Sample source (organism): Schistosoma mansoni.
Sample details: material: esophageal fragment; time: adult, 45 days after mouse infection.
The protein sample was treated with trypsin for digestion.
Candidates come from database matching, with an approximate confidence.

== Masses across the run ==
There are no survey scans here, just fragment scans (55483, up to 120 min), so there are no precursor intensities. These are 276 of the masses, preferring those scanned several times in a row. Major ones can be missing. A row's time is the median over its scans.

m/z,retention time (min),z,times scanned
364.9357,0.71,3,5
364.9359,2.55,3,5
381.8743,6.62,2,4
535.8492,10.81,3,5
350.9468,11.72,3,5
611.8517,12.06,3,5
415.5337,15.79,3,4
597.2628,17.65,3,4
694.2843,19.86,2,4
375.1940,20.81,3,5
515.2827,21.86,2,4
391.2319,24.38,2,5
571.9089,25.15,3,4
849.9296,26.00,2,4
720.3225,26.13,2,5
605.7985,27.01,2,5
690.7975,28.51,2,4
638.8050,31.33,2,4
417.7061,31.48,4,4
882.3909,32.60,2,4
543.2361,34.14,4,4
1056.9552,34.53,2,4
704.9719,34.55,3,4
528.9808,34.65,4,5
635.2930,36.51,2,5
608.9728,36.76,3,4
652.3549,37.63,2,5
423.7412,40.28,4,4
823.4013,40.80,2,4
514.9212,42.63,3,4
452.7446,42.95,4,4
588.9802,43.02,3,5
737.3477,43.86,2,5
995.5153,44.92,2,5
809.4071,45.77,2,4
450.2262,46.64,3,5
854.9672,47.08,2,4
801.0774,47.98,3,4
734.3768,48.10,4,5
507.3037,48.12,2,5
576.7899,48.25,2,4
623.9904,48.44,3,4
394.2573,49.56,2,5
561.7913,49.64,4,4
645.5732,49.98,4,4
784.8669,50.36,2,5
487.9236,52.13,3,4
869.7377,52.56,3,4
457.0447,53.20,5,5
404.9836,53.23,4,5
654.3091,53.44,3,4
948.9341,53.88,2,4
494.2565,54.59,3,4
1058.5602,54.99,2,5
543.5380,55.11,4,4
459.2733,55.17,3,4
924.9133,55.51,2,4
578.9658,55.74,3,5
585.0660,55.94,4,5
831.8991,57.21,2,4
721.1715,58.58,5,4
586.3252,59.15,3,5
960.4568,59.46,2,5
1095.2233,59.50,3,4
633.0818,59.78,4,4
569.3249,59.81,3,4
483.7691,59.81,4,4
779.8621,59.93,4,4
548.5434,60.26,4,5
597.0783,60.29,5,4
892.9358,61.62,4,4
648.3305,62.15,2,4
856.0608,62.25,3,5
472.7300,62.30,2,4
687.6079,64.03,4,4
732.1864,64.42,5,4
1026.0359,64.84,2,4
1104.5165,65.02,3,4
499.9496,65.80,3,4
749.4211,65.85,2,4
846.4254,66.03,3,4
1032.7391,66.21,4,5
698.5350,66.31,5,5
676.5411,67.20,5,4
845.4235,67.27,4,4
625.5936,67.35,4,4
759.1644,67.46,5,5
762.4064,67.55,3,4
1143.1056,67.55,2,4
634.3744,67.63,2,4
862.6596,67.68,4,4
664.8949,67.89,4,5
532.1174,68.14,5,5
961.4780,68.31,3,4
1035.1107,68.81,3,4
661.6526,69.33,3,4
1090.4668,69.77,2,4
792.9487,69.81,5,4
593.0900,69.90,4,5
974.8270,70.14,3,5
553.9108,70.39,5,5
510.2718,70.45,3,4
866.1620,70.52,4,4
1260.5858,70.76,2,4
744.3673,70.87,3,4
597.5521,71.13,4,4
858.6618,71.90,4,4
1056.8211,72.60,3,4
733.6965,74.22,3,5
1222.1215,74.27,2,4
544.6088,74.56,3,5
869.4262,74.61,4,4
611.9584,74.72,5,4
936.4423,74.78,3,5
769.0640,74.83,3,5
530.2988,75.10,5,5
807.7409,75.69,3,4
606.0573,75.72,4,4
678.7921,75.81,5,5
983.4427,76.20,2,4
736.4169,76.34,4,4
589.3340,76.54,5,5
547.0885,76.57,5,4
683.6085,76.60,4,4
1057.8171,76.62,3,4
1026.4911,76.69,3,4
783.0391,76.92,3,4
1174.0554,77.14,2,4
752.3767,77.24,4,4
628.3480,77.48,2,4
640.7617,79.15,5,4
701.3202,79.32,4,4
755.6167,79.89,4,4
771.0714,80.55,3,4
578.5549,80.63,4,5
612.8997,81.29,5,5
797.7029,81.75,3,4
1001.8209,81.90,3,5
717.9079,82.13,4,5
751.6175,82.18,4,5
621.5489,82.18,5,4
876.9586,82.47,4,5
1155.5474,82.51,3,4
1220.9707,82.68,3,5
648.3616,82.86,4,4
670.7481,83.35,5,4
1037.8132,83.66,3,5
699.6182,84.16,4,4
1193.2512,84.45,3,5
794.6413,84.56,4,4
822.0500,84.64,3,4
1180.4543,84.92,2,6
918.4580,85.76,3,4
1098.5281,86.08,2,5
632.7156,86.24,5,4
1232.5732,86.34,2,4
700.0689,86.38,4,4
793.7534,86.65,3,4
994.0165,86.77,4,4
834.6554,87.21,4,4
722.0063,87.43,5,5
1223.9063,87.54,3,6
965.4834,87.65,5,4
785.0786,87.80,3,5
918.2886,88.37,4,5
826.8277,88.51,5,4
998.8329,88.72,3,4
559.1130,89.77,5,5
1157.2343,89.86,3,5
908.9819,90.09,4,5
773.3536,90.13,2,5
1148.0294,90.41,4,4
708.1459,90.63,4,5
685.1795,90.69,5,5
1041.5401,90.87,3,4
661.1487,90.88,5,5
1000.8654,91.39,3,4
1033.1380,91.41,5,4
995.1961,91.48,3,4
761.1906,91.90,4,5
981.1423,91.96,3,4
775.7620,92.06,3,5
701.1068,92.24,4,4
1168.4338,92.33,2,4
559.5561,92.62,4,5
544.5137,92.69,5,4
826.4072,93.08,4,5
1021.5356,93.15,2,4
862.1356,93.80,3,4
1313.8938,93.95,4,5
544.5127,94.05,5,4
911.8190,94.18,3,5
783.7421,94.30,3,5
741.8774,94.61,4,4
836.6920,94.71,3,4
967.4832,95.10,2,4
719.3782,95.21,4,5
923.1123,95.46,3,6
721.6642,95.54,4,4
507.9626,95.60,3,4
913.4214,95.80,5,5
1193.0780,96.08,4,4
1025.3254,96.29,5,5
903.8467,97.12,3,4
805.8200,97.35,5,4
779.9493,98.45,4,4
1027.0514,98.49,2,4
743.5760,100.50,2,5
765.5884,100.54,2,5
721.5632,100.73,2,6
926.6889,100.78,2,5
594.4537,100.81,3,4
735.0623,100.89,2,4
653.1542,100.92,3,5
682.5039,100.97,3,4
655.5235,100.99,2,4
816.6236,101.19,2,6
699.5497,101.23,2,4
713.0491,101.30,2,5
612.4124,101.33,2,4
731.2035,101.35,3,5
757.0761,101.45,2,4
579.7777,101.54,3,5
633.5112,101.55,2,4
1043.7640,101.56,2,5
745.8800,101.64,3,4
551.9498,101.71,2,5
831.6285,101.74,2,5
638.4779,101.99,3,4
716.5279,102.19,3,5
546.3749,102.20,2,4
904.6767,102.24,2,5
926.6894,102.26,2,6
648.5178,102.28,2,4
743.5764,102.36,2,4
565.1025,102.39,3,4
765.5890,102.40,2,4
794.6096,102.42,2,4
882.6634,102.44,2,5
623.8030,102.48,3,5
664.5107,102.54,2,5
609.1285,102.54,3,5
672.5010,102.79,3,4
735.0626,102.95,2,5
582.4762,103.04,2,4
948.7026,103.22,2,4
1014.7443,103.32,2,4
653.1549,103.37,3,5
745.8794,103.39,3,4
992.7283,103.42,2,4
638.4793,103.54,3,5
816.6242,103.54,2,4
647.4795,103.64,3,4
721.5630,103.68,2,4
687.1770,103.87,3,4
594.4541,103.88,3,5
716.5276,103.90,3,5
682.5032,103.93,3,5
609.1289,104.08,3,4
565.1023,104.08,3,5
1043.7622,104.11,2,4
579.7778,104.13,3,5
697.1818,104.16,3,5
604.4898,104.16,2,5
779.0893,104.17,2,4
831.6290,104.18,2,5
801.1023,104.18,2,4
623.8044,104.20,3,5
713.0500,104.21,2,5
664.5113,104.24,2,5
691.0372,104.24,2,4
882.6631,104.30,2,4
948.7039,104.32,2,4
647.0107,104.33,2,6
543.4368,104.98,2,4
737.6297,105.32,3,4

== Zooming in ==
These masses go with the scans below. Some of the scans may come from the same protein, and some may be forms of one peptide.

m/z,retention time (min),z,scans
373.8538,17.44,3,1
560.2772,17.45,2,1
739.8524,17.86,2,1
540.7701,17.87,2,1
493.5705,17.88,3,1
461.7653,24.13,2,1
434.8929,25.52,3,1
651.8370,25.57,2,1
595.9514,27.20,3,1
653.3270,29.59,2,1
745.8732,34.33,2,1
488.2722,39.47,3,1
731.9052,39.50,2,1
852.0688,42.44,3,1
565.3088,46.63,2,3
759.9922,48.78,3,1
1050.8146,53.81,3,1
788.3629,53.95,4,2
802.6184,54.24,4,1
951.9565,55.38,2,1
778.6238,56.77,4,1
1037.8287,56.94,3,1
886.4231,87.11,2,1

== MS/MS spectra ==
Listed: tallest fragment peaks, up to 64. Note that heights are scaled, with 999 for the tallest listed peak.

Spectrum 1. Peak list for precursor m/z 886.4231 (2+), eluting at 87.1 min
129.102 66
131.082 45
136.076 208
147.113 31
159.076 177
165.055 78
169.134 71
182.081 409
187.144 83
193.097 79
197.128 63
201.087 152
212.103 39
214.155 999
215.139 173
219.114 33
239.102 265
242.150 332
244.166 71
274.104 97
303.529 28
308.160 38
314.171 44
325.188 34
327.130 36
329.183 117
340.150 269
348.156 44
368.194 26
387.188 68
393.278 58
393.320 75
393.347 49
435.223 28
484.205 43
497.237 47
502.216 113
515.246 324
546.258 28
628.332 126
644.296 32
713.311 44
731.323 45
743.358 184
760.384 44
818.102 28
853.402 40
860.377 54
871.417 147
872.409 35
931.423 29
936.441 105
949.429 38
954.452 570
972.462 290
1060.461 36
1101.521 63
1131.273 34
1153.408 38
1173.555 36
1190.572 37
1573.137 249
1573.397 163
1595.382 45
Fragment matches: 182.081 is y1 +Y | 239.102 is y2 +G | 340.150 is y3 +T | 242.150 is b2 +(+57.02)-AL | 329.183 is b3 +S | 515.246 is b5 +GE | 628.332 is b6 +L | 743.358 is b7 +D | 871.417 is b8 +Q | 972.462 is b9 +T | 1190.572 is b11 +FA | 435.223 is y4-H2O | 368.194 is b4-H2O | 497.237 is b5-H2O | 853.402 is b8-H2O | 954.452 is b9-H2O | 1101.521 is b10-H2O | 1173.555 is b11-NH3 | 214.155 is a2 | 131.082 is internal TG-CO | 159.076 is internal TG | 187.144 is internal LT-CO | 197.128 is internal LT-H2O | 201.087 is internal AE | 215.139 is internal LT | 219.114 is internal FA | 274.104 is internal SGE | 314.171 is internal AEL | 348.156 is internal FAE | 387.188 is internal LSGE | 136.076 is imm(Y)
Potential peptides:
* (+57.02)-ALSGELDQTFAELTGY, fair
From: Tropomyosin-1 (P42637), if the peptide is right

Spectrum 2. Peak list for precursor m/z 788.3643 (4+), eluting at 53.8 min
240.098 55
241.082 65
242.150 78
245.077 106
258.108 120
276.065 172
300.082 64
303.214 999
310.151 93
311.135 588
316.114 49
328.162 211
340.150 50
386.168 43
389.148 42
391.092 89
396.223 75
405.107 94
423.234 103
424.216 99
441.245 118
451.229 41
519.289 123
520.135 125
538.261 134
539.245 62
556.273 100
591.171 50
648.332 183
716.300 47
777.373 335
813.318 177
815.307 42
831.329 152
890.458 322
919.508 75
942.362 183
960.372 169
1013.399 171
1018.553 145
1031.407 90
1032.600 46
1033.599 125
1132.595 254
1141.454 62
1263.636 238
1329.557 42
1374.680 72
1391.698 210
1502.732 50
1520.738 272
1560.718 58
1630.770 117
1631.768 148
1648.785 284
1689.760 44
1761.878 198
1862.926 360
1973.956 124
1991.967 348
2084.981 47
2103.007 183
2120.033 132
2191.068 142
Fragment matches: 303.214 is y2 +KR | 519.289 is y4 +TD | 648.332 is y5 +E | 777.373 is y6 +E | 890.458 is y7 +L | 1018.553 is y8 +K | 1132.595 is y9 +N | 1263.636 is y10 +M | 1391.698 is y11 +Q | 1520.738 is y12 +E | 1648.785 is y13 +Q | 1761.878 is y14 +L | 1862.926 is y15 +T | 1991.967 is y16 +E | 2120.033 is y17 +Q | 2191.068 is y18 +A | 328.162 is b3 +QAQ | 441.245 is b4 +I | 556.273 is b5 +D | 716.300 is b6 +C(+57.02) | 831.329 is b7 +D | 960.372 is b8 +E | 1031.407 is b9 +A | 1374.680 is y11-NH3 | 1502.732 is y12-H2O | 1631.768 is y13-NH3 | 1973.956 is y16-H2O | 2103.007 is y17-NH3 | 310.151 is b3-H2O | 311.135 is b3-NH3 | 423.234 is b4-H2O | 424.216 is b4-NH3 | 538.261 is b5-H2O | 539.245 is b5-NH3 | 813.318 is b7-H2O | 942.362 is b8-H2O | 1013.399 is b9-H2O | 1141.454 is b10-H2O | 240.098 is internal QE-H2O | 242.150 is internal QI | 245.077 is internal DE | 258.108 is internal QE | 276.065 is internal DC(+57.02) | 316.114 is internal DEA | 386.168 is internal QEQ | 389.148 is internal IDC(+57.02) | 391.092 is internal DC(+57.02)D | 405.107 is internal C(+57.02)DE | 520.135 is internal DC(+57.02)DE
Potential peptides:
* QAQIDC(+57.02)DEAQETLQEQMNKLEETDKR, firm
From: Tropomyosin-1 (P42637)

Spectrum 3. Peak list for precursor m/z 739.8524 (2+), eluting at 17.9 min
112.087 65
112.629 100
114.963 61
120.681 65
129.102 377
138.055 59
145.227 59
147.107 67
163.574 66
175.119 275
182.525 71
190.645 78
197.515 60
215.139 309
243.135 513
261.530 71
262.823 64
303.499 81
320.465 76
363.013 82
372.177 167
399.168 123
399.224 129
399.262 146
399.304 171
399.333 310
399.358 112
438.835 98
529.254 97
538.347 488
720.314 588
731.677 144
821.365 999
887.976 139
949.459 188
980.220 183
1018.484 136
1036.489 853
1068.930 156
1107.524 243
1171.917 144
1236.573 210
Fragment matches: 175.119 is y1 +R | 720.314 is y6 | 821.365 is y7 +T | 949.459 is y8 +K | 1036.489 is y9 +S | 1107.524 is y10 +A | 1236.573 is y11 +E | 243.135 is b2 +LE | 372.177 is b3 +E | 1018.484 is y9-H2O | 215.139 is a2 | 112.087 is imm(R-NH3)
Potential peptides:
* LEEASKTAEESER, firm
From: Tropomyosin-1 (P42637)

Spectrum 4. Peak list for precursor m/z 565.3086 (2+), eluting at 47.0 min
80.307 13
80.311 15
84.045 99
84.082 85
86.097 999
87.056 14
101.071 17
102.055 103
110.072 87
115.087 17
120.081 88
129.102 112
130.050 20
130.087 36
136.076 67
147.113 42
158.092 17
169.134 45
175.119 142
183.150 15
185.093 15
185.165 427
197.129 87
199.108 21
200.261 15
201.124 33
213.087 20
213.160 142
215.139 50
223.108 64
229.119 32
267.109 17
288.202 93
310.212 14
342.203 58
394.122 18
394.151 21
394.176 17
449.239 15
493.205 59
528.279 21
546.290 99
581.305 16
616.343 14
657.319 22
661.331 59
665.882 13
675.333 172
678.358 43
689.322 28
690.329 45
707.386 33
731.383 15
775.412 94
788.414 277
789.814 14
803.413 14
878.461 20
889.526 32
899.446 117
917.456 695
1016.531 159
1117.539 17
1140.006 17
Fragment matches: 175.119 is y1 +R | 288.202 is y2 +L | 546.290 is y4 +EE | 675.333 is y5 +E | 788.414 is y6 +L | 917.456 is y7 +E | 1016.531 is y8 +V | 213.160 is b2 +IV | 342.203 is b3 +E | 158.092 is y1-NH3 | 528.279 is y4-H2O | 657.319 is y5-H2O | 899.446 is y7-H2O | 185.165 is a2 | 201.124 is internal VE-CO | 229.119 is internal VE | 84.045 is imm(E-H2O) | 86.097 is imm(L/I) | 102.055 is imm(E)
Potential peptides:
* IVELEEELR, firm
From: Tropomyosin-1 (P42637)

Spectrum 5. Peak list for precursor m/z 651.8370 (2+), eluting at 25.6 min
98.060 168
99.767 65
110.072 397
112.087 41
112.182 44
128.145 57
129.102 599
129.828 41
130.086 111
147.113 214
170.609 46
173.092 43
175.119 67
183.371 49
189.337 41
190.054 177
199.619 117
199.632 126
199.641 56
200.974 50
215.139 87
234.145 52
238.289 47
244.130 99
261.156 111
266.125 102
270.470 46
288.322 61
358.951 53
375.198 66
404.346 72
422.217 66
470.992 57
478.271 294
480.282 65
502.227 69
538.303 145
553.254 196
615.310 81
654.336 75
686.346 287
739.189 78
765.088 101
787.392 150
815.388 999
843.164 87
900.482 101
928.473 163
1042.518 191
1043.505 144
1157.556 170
Fragment matches: 147.113 is y1 +K | 261.156 is y2 +N | 375.198 is y3 +N | 502.227 is b4 | 615.310 is b5 +I | 686.346 is b6 +A | 815.388 is b7 +E | 928.473 is b8 +L | 1042.518 is b9 +N | 129.102 is y1-H2O | 130.086 is y1-NH3 | 244.130 is y2-NH3 | 787.392 is a7 | 900.482 is a8 | 112.087 is imm(R-NH3)
Potential peptides:
* RESEIAELNNK, firm
From: Tropomyosin-1 (P42637)

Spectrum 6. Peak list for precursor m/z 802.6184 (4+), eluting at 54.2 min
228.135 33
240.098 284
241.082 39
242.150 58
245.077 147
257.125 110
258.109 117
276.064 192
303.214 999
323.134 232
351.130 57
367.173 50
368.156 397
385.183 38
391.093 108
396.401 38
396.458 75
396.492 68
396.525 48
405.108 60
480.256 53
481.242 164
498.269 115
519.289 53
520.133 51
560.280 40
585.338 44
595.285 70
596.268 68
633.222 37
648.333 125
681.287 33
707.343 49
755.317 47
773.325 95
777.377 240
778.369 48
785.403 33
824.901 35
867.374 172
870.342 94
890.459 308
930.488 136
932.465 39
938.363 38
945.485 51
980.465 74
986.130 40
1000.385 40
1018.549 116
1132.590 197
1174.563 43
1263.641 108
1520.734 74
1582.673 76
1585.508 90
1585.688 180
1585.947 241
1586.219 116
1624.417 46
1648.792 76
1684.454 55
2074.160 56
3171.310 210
Fragment matches: nothing assigned
Potential peptides: no confident match

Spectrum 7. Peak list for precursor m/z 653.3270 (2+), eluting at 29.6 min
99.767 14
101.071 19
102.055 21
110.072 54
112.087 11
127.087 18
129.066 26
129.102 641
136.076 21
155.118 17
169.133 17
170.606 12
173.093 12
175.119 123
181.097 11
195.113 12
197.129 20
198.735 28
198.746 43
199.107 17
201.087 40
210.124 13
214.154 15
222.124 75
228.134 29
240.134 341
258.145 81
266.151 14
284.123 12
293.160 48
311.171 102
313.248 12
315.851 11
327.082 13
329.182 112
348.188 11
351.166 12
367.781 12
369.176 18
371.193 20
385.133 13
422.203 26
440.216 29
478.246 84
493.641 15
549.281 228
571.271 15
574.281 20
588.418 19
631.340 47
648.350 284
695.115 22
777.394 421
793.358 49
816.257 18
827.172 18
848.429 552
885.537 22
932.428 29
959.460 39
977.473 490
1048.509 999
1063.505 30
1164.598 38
Fragment matches: 175.119 is y1 +R | 478.246 is y4 +AMT | 549.281 is y5 +A | 648.350 is y6 +V | 777.394 is y7 +E | 848.429 is y8 +A | 977.473 is y9 +E | 1048.509 is y10 +A | 258.145 is b2 +EK | 329.182 is b3 +A | 959.460 is y9-H2O | 240.134 is b2-H2O | 311.171 is b3-H2O | 440.216 is b4-H2O | 102.055 is a1 | 173.093 is internal AE-CO | 201.087 is internal AE | 371.193 is internal AEVA | 112.087 is imm(R-NH3)
Potential peptides:
* EKAEAEVAAMTR, firm
From: a variant or close relative of Tropomyosin-1 (P42637)

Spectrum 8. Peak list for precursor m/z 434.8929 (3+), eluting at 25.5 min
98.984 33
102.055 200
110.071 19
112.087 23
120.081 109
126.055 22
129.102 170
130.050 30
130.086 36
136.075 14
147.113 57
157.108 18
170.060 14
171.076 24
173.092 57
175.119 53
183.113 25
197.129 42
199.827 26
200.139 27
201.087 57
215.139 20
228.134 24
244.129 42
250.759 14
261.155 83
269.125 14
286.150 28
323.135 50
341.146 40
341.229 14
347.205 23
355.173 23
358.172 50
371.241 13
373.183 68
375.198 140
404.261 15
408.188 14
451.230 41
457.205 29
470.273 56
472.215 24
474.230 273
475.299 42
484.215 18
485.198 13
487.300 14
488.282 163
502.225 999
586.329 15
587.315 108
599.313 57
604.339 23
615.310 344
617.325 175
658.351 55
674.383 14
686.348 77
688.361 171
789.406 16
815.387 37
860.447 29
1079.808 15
The same neutral mass as scan 5, at another charge and at about the same time. Recurring here: that scan's b4, b5, b6, b7, y1, y2 and y3.
Fragment matches: 147.113 is y1 +K | 261.155 is y2 +N | 375.198 is y3 +N | 488.282 is y4 +L | 617.325 is y5 +E | 688.361 is y6 +A | 286.150 is b2 +RE | 373.183 is b3 +S | 502.225 is b4 +E | 615.310 is b5 +I | 686.348 is b6 +A | 815.387 is b7 +E | 129.102 is y1-H2O | 130.086 is y1-NH3 | 244.129 is y2-NH3 | 358.172 is y3-NH3 | 470.273 is y4-H2O | 599.313 is y5-H2O | 269.125 is b2-NH3 | 355.173 is b3-H2O | 484.215 is b4-H2O | 485.198 is b4-NH3 | 474.230 is a4 | 587.315 is a5 | 658.351 is a6 | 173.092 is internal AE-CO | 200.139 is internal LN-CO | 201.087 is internal AE | 228.134 is internal LN | 102.055 is imm(E) | 112.087 is imm(R-NH3)
Potential peptides:
* RESEIAELNNK, firm
From: Tropomyosin-1 (P42637)

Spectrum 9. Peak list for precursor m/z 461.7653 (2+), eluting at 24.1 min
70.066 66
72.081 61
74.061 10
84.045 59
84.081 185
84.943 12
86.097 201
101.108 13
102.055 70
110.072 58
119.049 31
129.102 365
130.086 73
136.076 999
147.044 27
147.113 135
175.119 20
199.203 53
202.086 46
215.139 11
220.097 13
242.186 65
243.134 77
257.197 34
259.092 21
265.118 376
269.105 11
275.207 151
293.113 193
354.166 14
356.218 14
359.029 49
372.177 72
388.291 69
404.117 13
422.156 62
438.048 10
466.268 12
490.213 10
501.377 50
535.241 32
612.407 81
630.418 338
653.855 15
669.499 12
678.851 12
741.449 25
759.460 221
Fragment matches: 147.113 is y1 +K | 275.207 is y2 +K | 388.291 is y3 +I | 501.377 is y4 +L | 630.418 is y5 +E | 759.460 is y6 +E | 293.113 is b2 +YE | 422.156 is b3 +E | 535.241 is b4 +L | 129.102 is y1-H2O | 130.086 is y1-NH3 | 257.197 is y2-H2O | 612.407 is y5-H2O | 741.449 is y6-H2O | 265.118 is a2 | 215.139 is internal EL-CO | 242.186 is internal IK | 243.134 is internal EL | 259.092 is internal EE | 354.166 is internal EEL-H2O | 356.218 is internal ELI | 372.177 is internal EEL | 84.045 is imm(E-H2O) | 84.081 is imm(K-NH3) | 86.097 is imm(L/I) | 101.108 is imm(K) | 102.055 is imm(E) | 136.076 is imm(Y)
Potential peptides:
* YEELIKK, tentative
* YEELLKK, tentative
The sequence fits with Ile and with Leu.
From: Tropomyosin-1 (P42637)

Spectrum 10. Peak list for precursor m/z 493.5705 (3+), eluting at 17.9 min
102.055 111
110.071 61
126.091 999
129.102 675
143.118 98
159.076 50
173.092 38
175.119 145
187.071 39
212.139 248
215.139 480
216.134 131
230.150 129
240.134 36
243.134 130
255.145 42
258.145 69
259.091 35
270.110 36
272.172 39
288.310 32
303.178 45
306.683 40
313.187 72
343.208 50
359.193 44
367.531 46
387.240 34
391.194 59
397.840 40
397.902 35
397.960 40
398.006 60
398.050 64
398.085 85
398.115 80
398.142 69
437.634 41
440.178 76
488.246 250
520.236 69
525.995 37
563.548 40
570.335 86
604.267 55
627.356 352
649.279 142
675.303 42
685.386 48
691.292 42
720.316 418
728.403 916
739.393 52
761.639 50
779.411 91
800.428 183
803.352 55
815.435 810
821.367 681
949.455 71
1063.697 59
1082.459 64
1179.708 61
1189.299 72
Same neutral mass as scan 3, in a different charge state and at about the same time. Recurring here: scan 3's b2, y1, y6, y7 and y8.
Fragment matches: 175.119 is y1 +R | 391.194 is y3 +SE | 520.236 is y4 +E | 649.279 is y5 +E | 720.316 is y6 +A | 821.367 is y7 +T | 949.455 is y8 +K | 243.134 is b2 +LE | 803.352 is y7-H2O | 215.139 is a2 | 102.055 is imm(E)
Potential peptides:
* LEEASKTAEESER, firm
From: Tropomyosin-1 (P42637)

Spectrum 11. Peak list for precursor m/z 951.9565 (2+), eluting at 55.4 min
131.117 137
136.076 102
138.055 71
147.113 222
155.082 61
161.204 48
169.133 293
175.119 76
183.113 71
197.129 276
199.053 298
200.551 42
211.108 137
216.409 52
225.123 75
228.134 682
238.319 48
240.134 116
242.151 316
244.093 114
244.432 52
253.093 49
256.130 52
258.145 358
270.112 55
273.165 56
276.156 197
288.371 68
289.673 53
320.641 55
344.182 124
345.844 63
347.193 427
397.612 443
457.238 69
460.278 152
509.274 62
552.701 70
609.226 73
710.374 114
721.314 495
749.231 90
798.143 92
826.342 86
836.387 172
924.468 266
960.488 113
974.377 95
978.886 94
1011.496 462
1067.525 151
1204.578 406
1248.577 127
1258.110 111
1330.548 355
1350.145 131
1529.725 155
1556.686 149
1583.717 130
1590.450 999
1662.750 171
Fragment matches: 147.113 is y1 +K | 276.156 is y2 +E | 347.193 is y3 +A | 460.278 is y4 +L | 710.374 is y6 +D(+21.98)L | 1067.525 is y9 +LED | 1204.578 is y10 +H | 242.151 is b2 +LQ | 836.387 is b7 | 1330.548 is b11 | 258.145 is y2-H2O | 1529.725 is y13-H2O | 225.123 is b2-NH3
Potential peptides:
* LQNEVDHLEDDLLAEK, carrying a sodium ion in place of a proton (+21.982 Da) at an undetermined site, good
From: Tropomyosin-1 (P42637)

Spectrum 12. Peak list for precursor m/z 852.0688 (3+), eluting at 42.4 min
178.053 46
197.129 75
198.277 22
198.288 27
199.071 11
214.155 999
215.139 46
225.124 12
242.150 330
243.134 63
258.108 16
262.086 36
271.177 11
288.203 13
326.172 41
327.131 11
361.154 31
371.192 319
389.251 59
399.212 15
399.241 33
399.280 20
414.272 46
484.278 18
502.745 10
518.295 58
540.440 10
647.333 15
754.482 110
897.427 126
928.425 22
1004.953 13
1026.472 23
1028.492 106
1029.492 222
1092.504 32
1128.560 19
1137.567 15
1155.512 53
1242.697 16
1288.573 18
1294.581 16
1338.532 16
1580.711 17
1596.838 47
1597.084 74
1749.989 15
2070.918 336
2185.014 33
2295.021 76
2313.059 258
Fragment matches: 288.203 is y2 +IR | 389.251 is y3 +T | 518.295 is y4 +E | 647.333 is y5 +E | 897.427 is y7 +SY | 1026.472 is y8 +E | 1155.512 is y9 +E | 2070.918 is y17 | 1092.504 is y18(2+) +I | 2313.059 is y19 +E | 242.150 is b2 +(+57.02)-AL | 371.192 is b3 +E | 484.278 is b4 +I | 271.177 is y2-NH3 | 1294.581 is y10-NH3 | 1580.711 is y13-NH3 | 2295.021 is y19-H2O | 214.155 is a2 | 197.129 is internal TI-H2O | 215.139 is internal TI | 225.124 is internal LE-H2O | 243.134 is internal LE | 258.108 is internal EQ
Potential peptides:
* (+57.02)-ALEISEQESAQREESYEETIR, fair
From: Tropomyosin-1 (P42637), if the peptide is right

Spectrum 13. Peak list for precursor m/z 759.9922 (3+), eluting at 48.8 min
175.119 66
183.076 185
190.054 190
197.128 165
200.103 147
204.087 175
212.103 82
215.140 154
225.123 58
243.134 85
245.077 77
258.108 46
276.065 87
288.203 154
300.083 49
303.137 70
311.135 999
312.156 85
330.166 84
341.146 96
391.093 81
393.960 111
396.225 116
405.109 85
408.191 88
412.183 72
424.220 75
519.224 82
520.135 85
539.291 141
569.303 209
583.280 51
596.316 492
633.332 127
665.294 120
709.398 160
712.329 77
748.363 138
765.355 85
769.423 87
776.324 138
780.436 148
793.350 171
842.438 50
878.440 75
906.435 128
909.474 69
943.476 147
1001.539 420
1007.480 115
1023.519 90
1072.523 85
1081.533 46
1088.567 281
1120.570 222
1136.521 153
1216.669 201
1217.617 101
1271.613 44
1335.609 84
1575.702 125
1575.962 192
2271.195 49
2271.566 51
Fragment matches: 408.191 is y3 +M(+15.99)NK | 665.294 is y5 +EQ | 793.350 is y6 +Q | 906.435 is y7 +L | 1007.480 is y8 +T | 1136.521 is y9 +E | 1335.609 is y11 +AQ | 183.076 is b2 +(-17.03)-QA | 311.135 is b3 +Q | 424.220 is b4 +I | 519.224 is y4-NH3 | 776.324 is y6-NH3 | 842.438 is y7-CH4SO | 1072.523 is y9-CH4SO | 396.225 is a4 | 391.093 is internal DC(+57.02)D | 405.109 is internal C(+57.02)DE | 520.135 is internal DC(+57.02)DE
Potential peptides:
* (-17.03)-QAQIDC(+57.02)DEAQETLQEQM(+15.99)NK, firm
From: Tropomyosin-1 (P42637)
Apparently also in the isolation window: ELSASDDESEPLKIESLC(+57.02)TR (3+, m/z 760.36): 175.119 is y1 | 243.134 is b2 | 330.166 is b3 | 765.355 is y6 | 878.440 is y7 | 1216.669 is y10

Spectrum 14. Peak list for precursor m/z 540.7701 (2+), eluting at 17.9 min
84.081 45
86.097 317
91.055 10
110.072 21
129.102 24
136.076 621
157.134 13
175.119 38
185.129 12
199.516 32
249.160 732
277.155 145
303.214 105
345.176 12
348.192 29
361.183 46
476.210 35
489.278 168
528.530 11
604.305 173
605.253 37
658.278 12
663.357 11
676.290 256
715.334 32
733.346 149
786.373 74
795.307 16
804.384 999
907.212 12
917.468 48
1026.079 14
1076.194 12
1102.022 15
Fragment matches: 303.214 is y2 +RK | 489.278 is y4 +AD | 604.305 is y5 +D | 733.346 is y6 +E | 804.384 is y7 +A | 917.468 is y8 +I | 277.155 is b2 +YI | 348.192 is b3 +A | 129.102 is y1-H2O | 715.334 is y6-H2O | 786.373 is y7-H2O | 249.160 is a2 | 157.134 is internal IA-CO | 185.129 is internal IA | 84.081 is imm(K-NH3) | 86.097 is imm(L/I) | 136.076 is imm(Y)
Potential peptides:
* YIAEDADRK, firm
From: Tropomyosin-1 (P42637)

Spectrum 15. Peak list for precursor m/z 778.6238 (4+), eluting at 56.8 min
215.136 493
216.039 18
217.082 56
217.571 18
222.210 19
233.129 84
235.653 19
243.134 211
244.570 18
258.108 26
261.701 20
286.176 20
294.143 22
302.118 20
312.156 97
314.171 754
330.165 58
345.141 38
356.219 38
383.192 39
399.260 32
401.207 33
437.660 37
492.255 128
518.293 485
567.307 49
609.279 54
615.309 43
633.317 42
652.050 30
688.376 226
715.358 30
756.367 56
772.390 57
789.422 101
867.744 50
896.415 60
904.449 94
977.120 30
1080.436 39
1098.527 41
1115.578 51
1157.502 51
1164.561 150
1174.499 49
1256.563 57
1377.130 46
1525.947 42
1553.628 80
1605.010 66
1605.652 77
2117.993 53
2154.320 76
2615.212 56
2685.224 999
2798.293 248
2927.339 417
Fragment matches: 518.293 is y4 | 633.317 is y5 +D | 789.422 is y6 +R | 756.367 is y12(2+) | 2685.224 is y22 | 2798.293 is y23 +I | 2927.339 is y24 +E | 314.171 is b3 +ALE | 615.309 is y5-H2O | 772.390 is y6-NH3 | 1115.578 is y9-NH3 | 286.176 is a3 | 217.082 is internal SE | 243.134 is internal LE | 258.108 is internal EQ | 312.156 is internal EIS-H2O | 330.165 is internal EIS | 345.141 is internal SEQ | 356.219 is internal LEI
Potential peptides:
* ALEISEQESAQREESYEETIRDLTER, good
From: Tropomyosin-1 (P42637)

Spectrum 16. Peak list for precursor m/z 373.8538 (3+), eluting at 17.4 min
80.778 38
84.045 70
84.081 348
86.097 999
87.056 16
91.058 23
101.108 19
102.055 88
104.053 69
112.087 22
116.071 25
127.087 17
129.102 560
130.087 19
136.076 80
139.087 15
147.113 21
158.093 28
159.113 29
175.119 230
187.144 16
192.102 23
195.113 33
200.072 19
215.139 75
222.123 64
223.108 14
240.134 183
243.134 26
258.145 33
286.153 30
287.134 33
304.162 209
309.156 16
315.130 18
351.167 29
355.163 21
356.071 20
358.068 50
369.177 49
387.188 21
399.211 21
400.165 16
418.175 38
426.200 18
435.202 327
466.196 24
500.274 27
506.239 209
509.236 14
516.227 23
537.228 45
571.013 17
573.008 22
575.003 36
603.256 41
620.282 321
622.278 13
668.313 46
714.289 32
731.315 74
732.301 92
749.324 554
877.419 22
Fragment matches: 175.119 is y1 +R | 304.162 is y2 +E | 435.202 is y3 +M | 506.239 is y4 +A | 620.282 is y5 +N | 749.324 is y6 +E | 877.419 is y7 +K | 243.134 is b2 +LE | 500.274 is b4 +KE | 158.093 is y1-NH3 | 286.153 is y2-H2O | 287.134 is y2-NH3 | 418.175 is y3-NH3 | 603.256 is y5-NH3 | 731.315 is y6-H2O | 732.301 is y6-NH3 | 215.139 is a2 | 240.134 is internal EK-H2O | 258.145 is internal EK | 315.130 is internal ENA | 369.177 is internal EKE-H2O | 387.188 is internal EKE | 84.045 is imm(E-H2O) | 84.081 is imm(K-NH3) | 86.097 is imm(L/I) | 87.056 is imm(N) | 101.108 is imm(K) | 102.055 is imm(E) | 104.053 is imm(M) | 112.087 is imm(R-NH3)
Potential peptides:
* LEKENAMER, firm
From: Tropomyosin-1 (P42637)

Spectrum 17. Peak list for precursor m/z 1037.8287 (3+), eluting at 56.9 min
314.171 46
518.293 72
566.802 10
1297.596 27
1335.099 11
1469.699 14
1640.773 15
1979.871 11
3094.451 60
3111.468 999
Fragment matches: 518.293 is y4 | 566.802 is y9(2+) | 1640.773 is y13 | 314.171 is b3 +ALE | 1979.871 is b17 | 1297.596 is b22(2+) | 3111.468 is parent
Potential peptides:
* ALEISEQESAQREESYEETIRDLTER, tentative
From: Tropomyosin-1 (P42637), if the peptide is right

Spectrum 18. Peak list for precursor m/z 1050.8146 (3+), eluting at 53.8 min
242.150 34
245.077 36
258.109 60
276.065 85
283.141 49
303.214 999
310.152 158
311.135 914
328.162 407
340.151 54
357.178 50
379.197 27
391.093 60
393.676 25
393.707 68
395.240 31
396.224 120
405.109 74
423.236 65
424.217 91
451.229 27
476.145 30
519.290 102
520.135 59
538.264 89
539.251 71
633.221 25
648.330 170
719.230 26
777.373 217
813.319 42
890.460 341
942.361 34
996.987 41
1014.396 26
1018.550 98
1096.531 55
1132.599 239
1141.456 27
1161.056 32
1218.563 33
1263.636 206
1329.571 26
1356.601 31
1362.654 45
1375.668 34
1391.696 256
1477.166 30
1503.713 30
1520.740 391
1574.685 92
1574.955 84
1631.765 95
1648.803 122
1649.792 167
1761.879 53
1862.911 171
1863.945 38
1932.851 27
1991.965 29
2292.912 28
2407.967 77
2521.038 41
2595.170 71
The same neutral mass as scan 2, at another charge and at about the same time. Shared peaks include scan 2's y9, y10, y11, y12, y13, y14, y15 and y16.
Fragment matches: 303.214 is y2 +KR | 519.290 is y4 +TD | 648.330 is y5 +E | 777.373 is y6 +E | 890.460 is y7 +L | 1018.550 is y8 +K | 1132.599 is y9 +N | 1263.636 is y10 +M | 1391.696 is y11 +Q | 1520.740 is y12 +E | 1648.803 is y13 +Q | 1761.879 is y14 +L | 1862.911 is y15 +T | 1991.965 is y16 +E | 2595.170 is y21 | 328.162 is b3 +QAQ | 1503.713 is y12-NH3 | 1631.765 is y13-NH3 | 310.152 is b3-H2O | 311.135 is b3-NH3 | 423.236 is b4-H2O | 424.217 is b4-NH3 | 538.264 is b5-H2O | 539.251 is b5-NH3 | 813.319 is b7-H2O | 942.361 is b8-H2O | 1141.456 is b10-H2O | 242.150 is internal QI | 245.077 is internal DE | 258.109 is internal QE | 276.065 is internal DC(+57.02) | 357.178 is internal QID | 391.093 is internal DC(+57.02)D | 405.109 is internal C(+57.02)DE | 476.145 is internal C(+57.02)DEA | 520.135 is internal DC(+57.02)DE
Potential peptides:
* QAQIDC(+57.02)DEAQETLQEQMNKLEETDKR, firm
From: Tropomyosin-1 (P42637)

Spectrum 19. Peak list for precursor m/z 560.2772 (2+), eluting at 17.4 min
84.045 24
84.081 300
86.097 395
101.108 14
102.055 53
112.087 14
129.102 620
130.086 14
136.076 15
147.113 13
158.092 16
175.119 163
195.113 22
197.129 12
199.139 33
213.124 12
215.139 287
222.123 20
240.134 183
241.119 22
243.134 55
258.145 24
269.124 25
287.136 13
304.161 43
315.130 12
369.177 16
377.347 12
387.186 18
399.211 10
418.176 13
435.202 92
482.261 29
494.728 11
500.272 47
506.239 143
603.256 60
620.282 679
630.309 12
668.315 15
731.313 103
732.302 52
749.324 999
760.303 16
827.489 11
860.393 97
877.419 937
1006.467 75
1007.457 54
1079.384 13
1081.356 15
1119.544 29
Same neutral mass as scan 16, at another charge and at about the same time. The peaks in common include scan 16's b4, y1, y2, y3, y4, y5, y6 and y7.
Fragment matches: 175.119 is y1 +R | 304.161 is y2 +E | 435.202 is y3 +M | 506.239 is y4 +A | 620.282 is y5 +N | 749.324 is y6 +E | 877.419 is y7 +K | 1006.467 is y8 +E | 243.134 is b2 +LE | 500.272 is b4 +KE | 158.092 is y1-NH3 | 287.136 is y2-NH3 | 418.176 is y3-NH3 | 603.256 is y5-NH3 | 731.313 is y6-H2O | 732.302 is y6-NH3 | 860.393 is y7-NH3 | 494.728 is y8-H2O(2+) | 482.261 is b4-H2O | 215.139 is a2 | 1119.544 is parent | 240.134 is internal EK-H2O | 258.145 is internal EK | 315.130 is internal ENA | 369.177 is internal EKE-H2O | 387.186 is internal EKE | 84.045 is imm(E-H2O) | 84.081 is imm(K-NH3) | 86.097 is imm(L/I) | 101.108 is imm(K) | 102.055 is imm(E) | 112.087 is imm(R-NH3)
Potential peptides:
* LEKENAMER, firm
From: Tropomyosin-1 (P42637)

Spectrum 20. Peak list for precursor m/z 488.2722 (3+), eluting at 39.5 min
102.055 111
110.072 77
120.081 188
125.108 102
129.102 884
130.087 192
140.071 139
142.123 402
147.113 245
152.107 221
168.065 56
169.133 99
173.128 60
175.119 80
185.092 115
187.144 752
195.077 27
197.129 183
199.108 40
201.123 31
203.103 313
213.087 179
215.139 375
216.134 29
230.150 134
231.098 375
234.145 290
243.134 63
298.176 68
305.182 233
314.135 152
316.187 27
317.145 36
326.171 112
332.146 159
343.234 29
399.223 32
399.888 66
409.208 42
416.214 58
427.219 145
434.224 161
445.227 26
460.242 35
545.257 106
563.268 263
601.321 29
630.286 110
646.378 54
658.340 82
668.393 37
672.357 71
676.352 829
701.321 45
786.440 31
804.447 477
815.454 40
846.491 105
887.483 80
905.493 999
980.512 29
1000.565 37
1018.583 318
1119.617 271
Fragment matches: 147.113 is y1 +K | 234.145 is y2 +S | 305.182 is y3 +A | 434.224 is y4 +E | 563.268 is y5 +E | 676.352 is y6 +L | 804.447 is y7 +K | 905.493 is y8 +T | 1018.583 is y9 +L | 1119.617 is y10 +T | 215.139 is b2 +LT | 445.227 is b4 +ET | 129.102 is y1-H2O | 130.087 is y1-NH3 | 216.134 is y2-H2O | 416.214 is y4-H2O | 545.257 is y5-H2O | 658.340 is y6-H2O | 786.440 is y7-H2O | 887.483 is y8-H2O | 1000.565 is y9-H2O | 197.129 is b2-H2O | 326.171 is b3-H2O | 427.219 is b4-H2O | 187.144 is a2 | 316.187 is a3 | 203.103 is internal TE-CO | 213.087 is internal TE-H2O | 230.150 is internal TK | 231.098 is internal TE | 243.134 is internal LE | 314.135 is internal TET-H2O | 332.146 is internal TET | 343.234 is internal LTK | 102.055 is imm(E)
Potential peptides:
* LTETLTKLEEASK, firm
From: Tropomyosin-1 (P42637)

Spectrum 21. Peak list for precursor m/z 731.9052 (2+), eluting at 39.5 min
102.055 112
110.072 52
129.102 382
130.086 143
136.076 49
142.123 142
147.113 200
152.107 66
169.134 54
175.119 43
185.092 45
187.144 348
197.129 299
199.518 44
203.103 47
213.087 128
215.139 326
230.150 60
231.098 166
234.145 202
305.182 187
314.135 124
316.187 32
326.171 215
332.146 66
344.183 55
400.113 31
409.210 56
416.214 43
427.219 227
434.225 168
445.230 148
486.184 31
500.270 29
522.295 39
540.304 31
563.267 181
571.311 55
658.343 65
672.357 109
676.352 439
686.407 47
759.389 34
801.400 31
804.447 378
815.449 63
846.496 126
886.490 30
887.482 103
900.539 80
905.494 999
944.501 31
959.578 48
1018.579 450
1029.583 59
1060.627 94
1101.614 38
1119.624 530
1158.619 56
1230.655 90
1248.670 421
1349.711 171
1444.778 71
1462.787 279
The same neutral mass as scan 20, in a different charge state and at about the same time. Shared peaks include scan 20's y3, y4, y5, y6, y7, y8, y9 and y10.
Fragment matches: 147.113 is y1 +K | 234.145 is y2 +S | 305.182 is y3 +A | 434.225 is y4 +E | 563.267 is y5 +E | 676.352 is y6 +L | 804.447 is y7 +K | 905.494 is y8 +T | 1018.579 is y9 +L | 1119.624 is y10 +T | 1248.670 is y11 +E | 1349.711 is y12 +T | 215.139 is b2 +LT | 344.183 is b3 +E | 445.230 is b4 +T | 900.539 is b8 | 1029.583 is b9 +E | 1158.619 is b10 +E | 129.102 is y1-H2O | 130.086 is y1-NH3 | 416.214 is y4-H2O | 658.343 is y6-H2O | 887.482 is y8-H2O | 1101.614 is y10-H2O | 1230.655 is y11-H2O | 197.129 is b2-H2O | 326.171 is b3-H2O | 427.219 is b4-H2O | 540.304 is b5-H2O | 187.144 is a2 | 316.187 is a3 | 203.103 is internal TE-CO | 213.087 is internal TE-H2O | 230.150 is internal TK | 231.098 is internal TE | 314.135 is internal TET-H2O | 332.146 is internal TET | 500.270 is internal KLEE | 102.055 is imm(E)
Potential peptides:
* LTETLTKLEEASK, firm
From: Tropomyosin-1 (P42637)

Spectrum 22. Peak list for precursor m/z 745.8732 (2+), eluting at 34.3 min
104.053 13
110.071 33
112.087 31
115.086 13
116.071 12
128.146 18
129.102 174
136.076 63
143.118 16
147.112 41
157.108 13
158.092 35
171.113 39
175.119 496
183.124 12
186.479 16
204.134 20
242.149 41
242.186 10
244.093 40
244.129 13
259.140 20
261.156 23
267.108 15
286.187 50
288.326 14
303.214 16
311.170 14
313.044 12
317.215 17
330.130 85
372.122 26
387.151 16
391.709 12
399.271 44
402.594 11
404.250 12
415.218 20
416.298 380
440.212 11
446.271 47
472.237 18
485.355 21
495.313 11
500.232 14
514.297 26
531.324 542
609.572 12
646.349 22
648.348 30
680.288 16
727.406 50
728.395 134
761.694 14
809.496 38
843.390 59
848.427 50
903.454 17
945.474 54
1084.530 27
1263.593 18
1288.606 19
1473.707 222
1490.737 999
Fragment matches: 175.119 is y1 +R | 648.348 is y6 | 848.427 is y8 +AE | 1263.593 is y12 | 843.390 is b8 | 1084.530 is b11 +VAA | 157.108 is y1-H2O | 158.092 is y1-NH3 | 259.140 is y2-NH3 | 1490.737 is parent | 104.053 is imm(M) | 112.087 is imm(R-NH3)
Potential peptides:
* RATNAEAEVAAMTR, good
From: Tropomyosin-1 (P42637)

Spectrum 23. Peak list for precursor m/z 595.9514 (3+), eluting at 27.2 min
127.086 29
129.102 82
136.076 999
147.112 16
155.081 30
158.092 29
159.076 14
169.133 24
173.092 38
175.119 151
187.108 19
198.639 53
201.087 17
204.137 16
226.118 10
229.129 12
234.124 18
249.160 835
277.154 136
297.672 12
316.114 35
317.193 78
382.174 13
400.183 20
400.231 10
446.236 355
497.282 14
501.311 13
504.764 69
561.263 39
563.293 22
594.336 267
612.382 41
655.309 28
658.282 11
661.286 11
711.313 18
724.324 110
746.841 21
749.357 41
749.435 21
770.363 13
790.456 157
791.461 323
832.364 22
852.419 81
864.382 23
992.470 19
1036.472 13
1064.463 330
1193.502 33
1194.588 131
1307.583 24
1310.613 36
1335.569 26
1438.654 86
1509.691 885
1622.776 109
Relative to scan 14, this peptide measures about 705.31 Da heavier. The peaks in common include scan 14's b2. Moved by the same mass: scan 14's y4 to 1194.588 (y10 here), y6 to 1438.654 (y12 here), y7 to 1509.691 (y13 here), y8 to 1622.776 (y14 here).
Fragment matches: 175.119 is y1 +R | 317.193 is y3 +AA | 446.236 is y4 +E | 561.263 is y5 +D | 724.324 is y6 +Y | 852.419 is y7 +K | 504.764 is y8(2+) +R | 1194.588 is y10 +AD | 655.309 is y11(2+) +D | 1438.654 is y12 +E | 1509.691 is y13 +A | 1622.776 is y14 +I | 277.154 is b2 +YI | 158.092 is y1-NH3 | 229.129 is y2-NH3 | 711.313 is y12-NH3(2+) | 746.841 is y13-NH3(2+) | 249.160 is a2 | 173.092 is internal AE-CO | 201.087 is internal AE | 316.114 is internal AED | 400.231 is internal DRK | 563.293 is internal DRKY | 136.076 is imm(Y)
Potential peptides:
* YIAEDADRKYDEAAR, firm
From: Tropomyosin-1 (P42637)

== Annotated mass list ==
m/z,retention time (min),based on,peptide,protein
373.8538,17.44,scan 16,LEKENAMER,Tropomyosin-1 (P42637)
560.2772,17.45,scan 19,LEKENAMER,Tropomyosin-1 (P42637)
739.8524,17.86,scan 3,LEEASKTAEESER,Tropomyosin-1 (P42637)
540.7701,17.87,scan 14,YIAEDADRK,Tropomyosin-1 (P42637)
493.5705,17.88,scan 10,LEEASKTAEESER,Tropomyosin-1 (P42637)
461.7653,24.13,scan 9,YEELIKK (I or L uncertain),Tropomyosin-1 (P42637)
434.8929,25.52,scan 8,RESEIAELNNK,Tropomyosin-1 (P42637)
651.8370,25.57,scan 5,RESEIAELNNK,Tropomyosin-1 (P42637)
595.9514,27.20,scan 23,YIAEDADRKYDEAAR,Tropomyosin-1 (P42637)
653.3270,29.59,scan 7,EKAEAEVAAMTR,a variant or close relative of Tropomyosin-1 (P42637)
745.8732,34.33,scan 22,RATNAEAEVAAMTR,Tropomyosin-1 (P42637)
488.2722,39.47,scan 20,LTETLTKLEEASK,Tropomyosin-1 (P42637)
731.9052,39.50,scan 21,LTETLTKLEEASK,Tropomyosin-1 (P42637)
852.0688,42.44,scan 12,(+57.02)-ALEISEQESAQREESYEETIR (uncertain),"Tropomyosin-1 (P42637), if the peptide is right"
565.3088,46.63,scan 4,IVELEEELR,Tropomyosin-1 (P42637)
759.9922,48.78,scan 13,(-17.03)-QAQIDC(+57.02)DEAQETLQEQM(+15.99)NK,Tropomyosin-1 (P42637)
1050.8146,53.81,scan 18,QAQIDC(+57.02)DEAQETLQEQMNKLEETDKR,Tropomyosin-1 (P42637)
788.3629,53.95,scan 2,QAQIDC(+57.02)DEAQETLQEQMNKLEETDKR,Tropomyosin-1 (P42637)
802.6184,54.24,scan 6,unknown,-
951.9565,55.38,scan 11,"LQNEVDHLEDDLLAEK plus a sodium ion in place of a proton (+21.982 Da), site not determined",Tropomyosin-1 (P42637)
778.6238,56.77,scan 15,ALEISEQESAQREESYEETIRDLTER,Tropomyosin-1 (P42637)
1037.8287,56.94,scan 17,ALEISEQESAQREESYEETIRDLTER (uncertain),"Tropomyosin-1 (P42637), if the peptide is right"
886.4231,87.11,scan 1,(+57.02)-ALSGELDQTFAELTGY (uncertain),"Tropomyosin-1 (P42637), if the peptide is right"

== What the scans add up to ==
- Scans 2, 3, 4, 5, 7, 8, 9, 10, 11, 13, 14, 15, 16, 18, 19, 20, 21, 22 and 23: 14 peptides of Tropomyosin-1 (P42637) or of its close relatives. Scans 1, 12 and 17 may belong here too.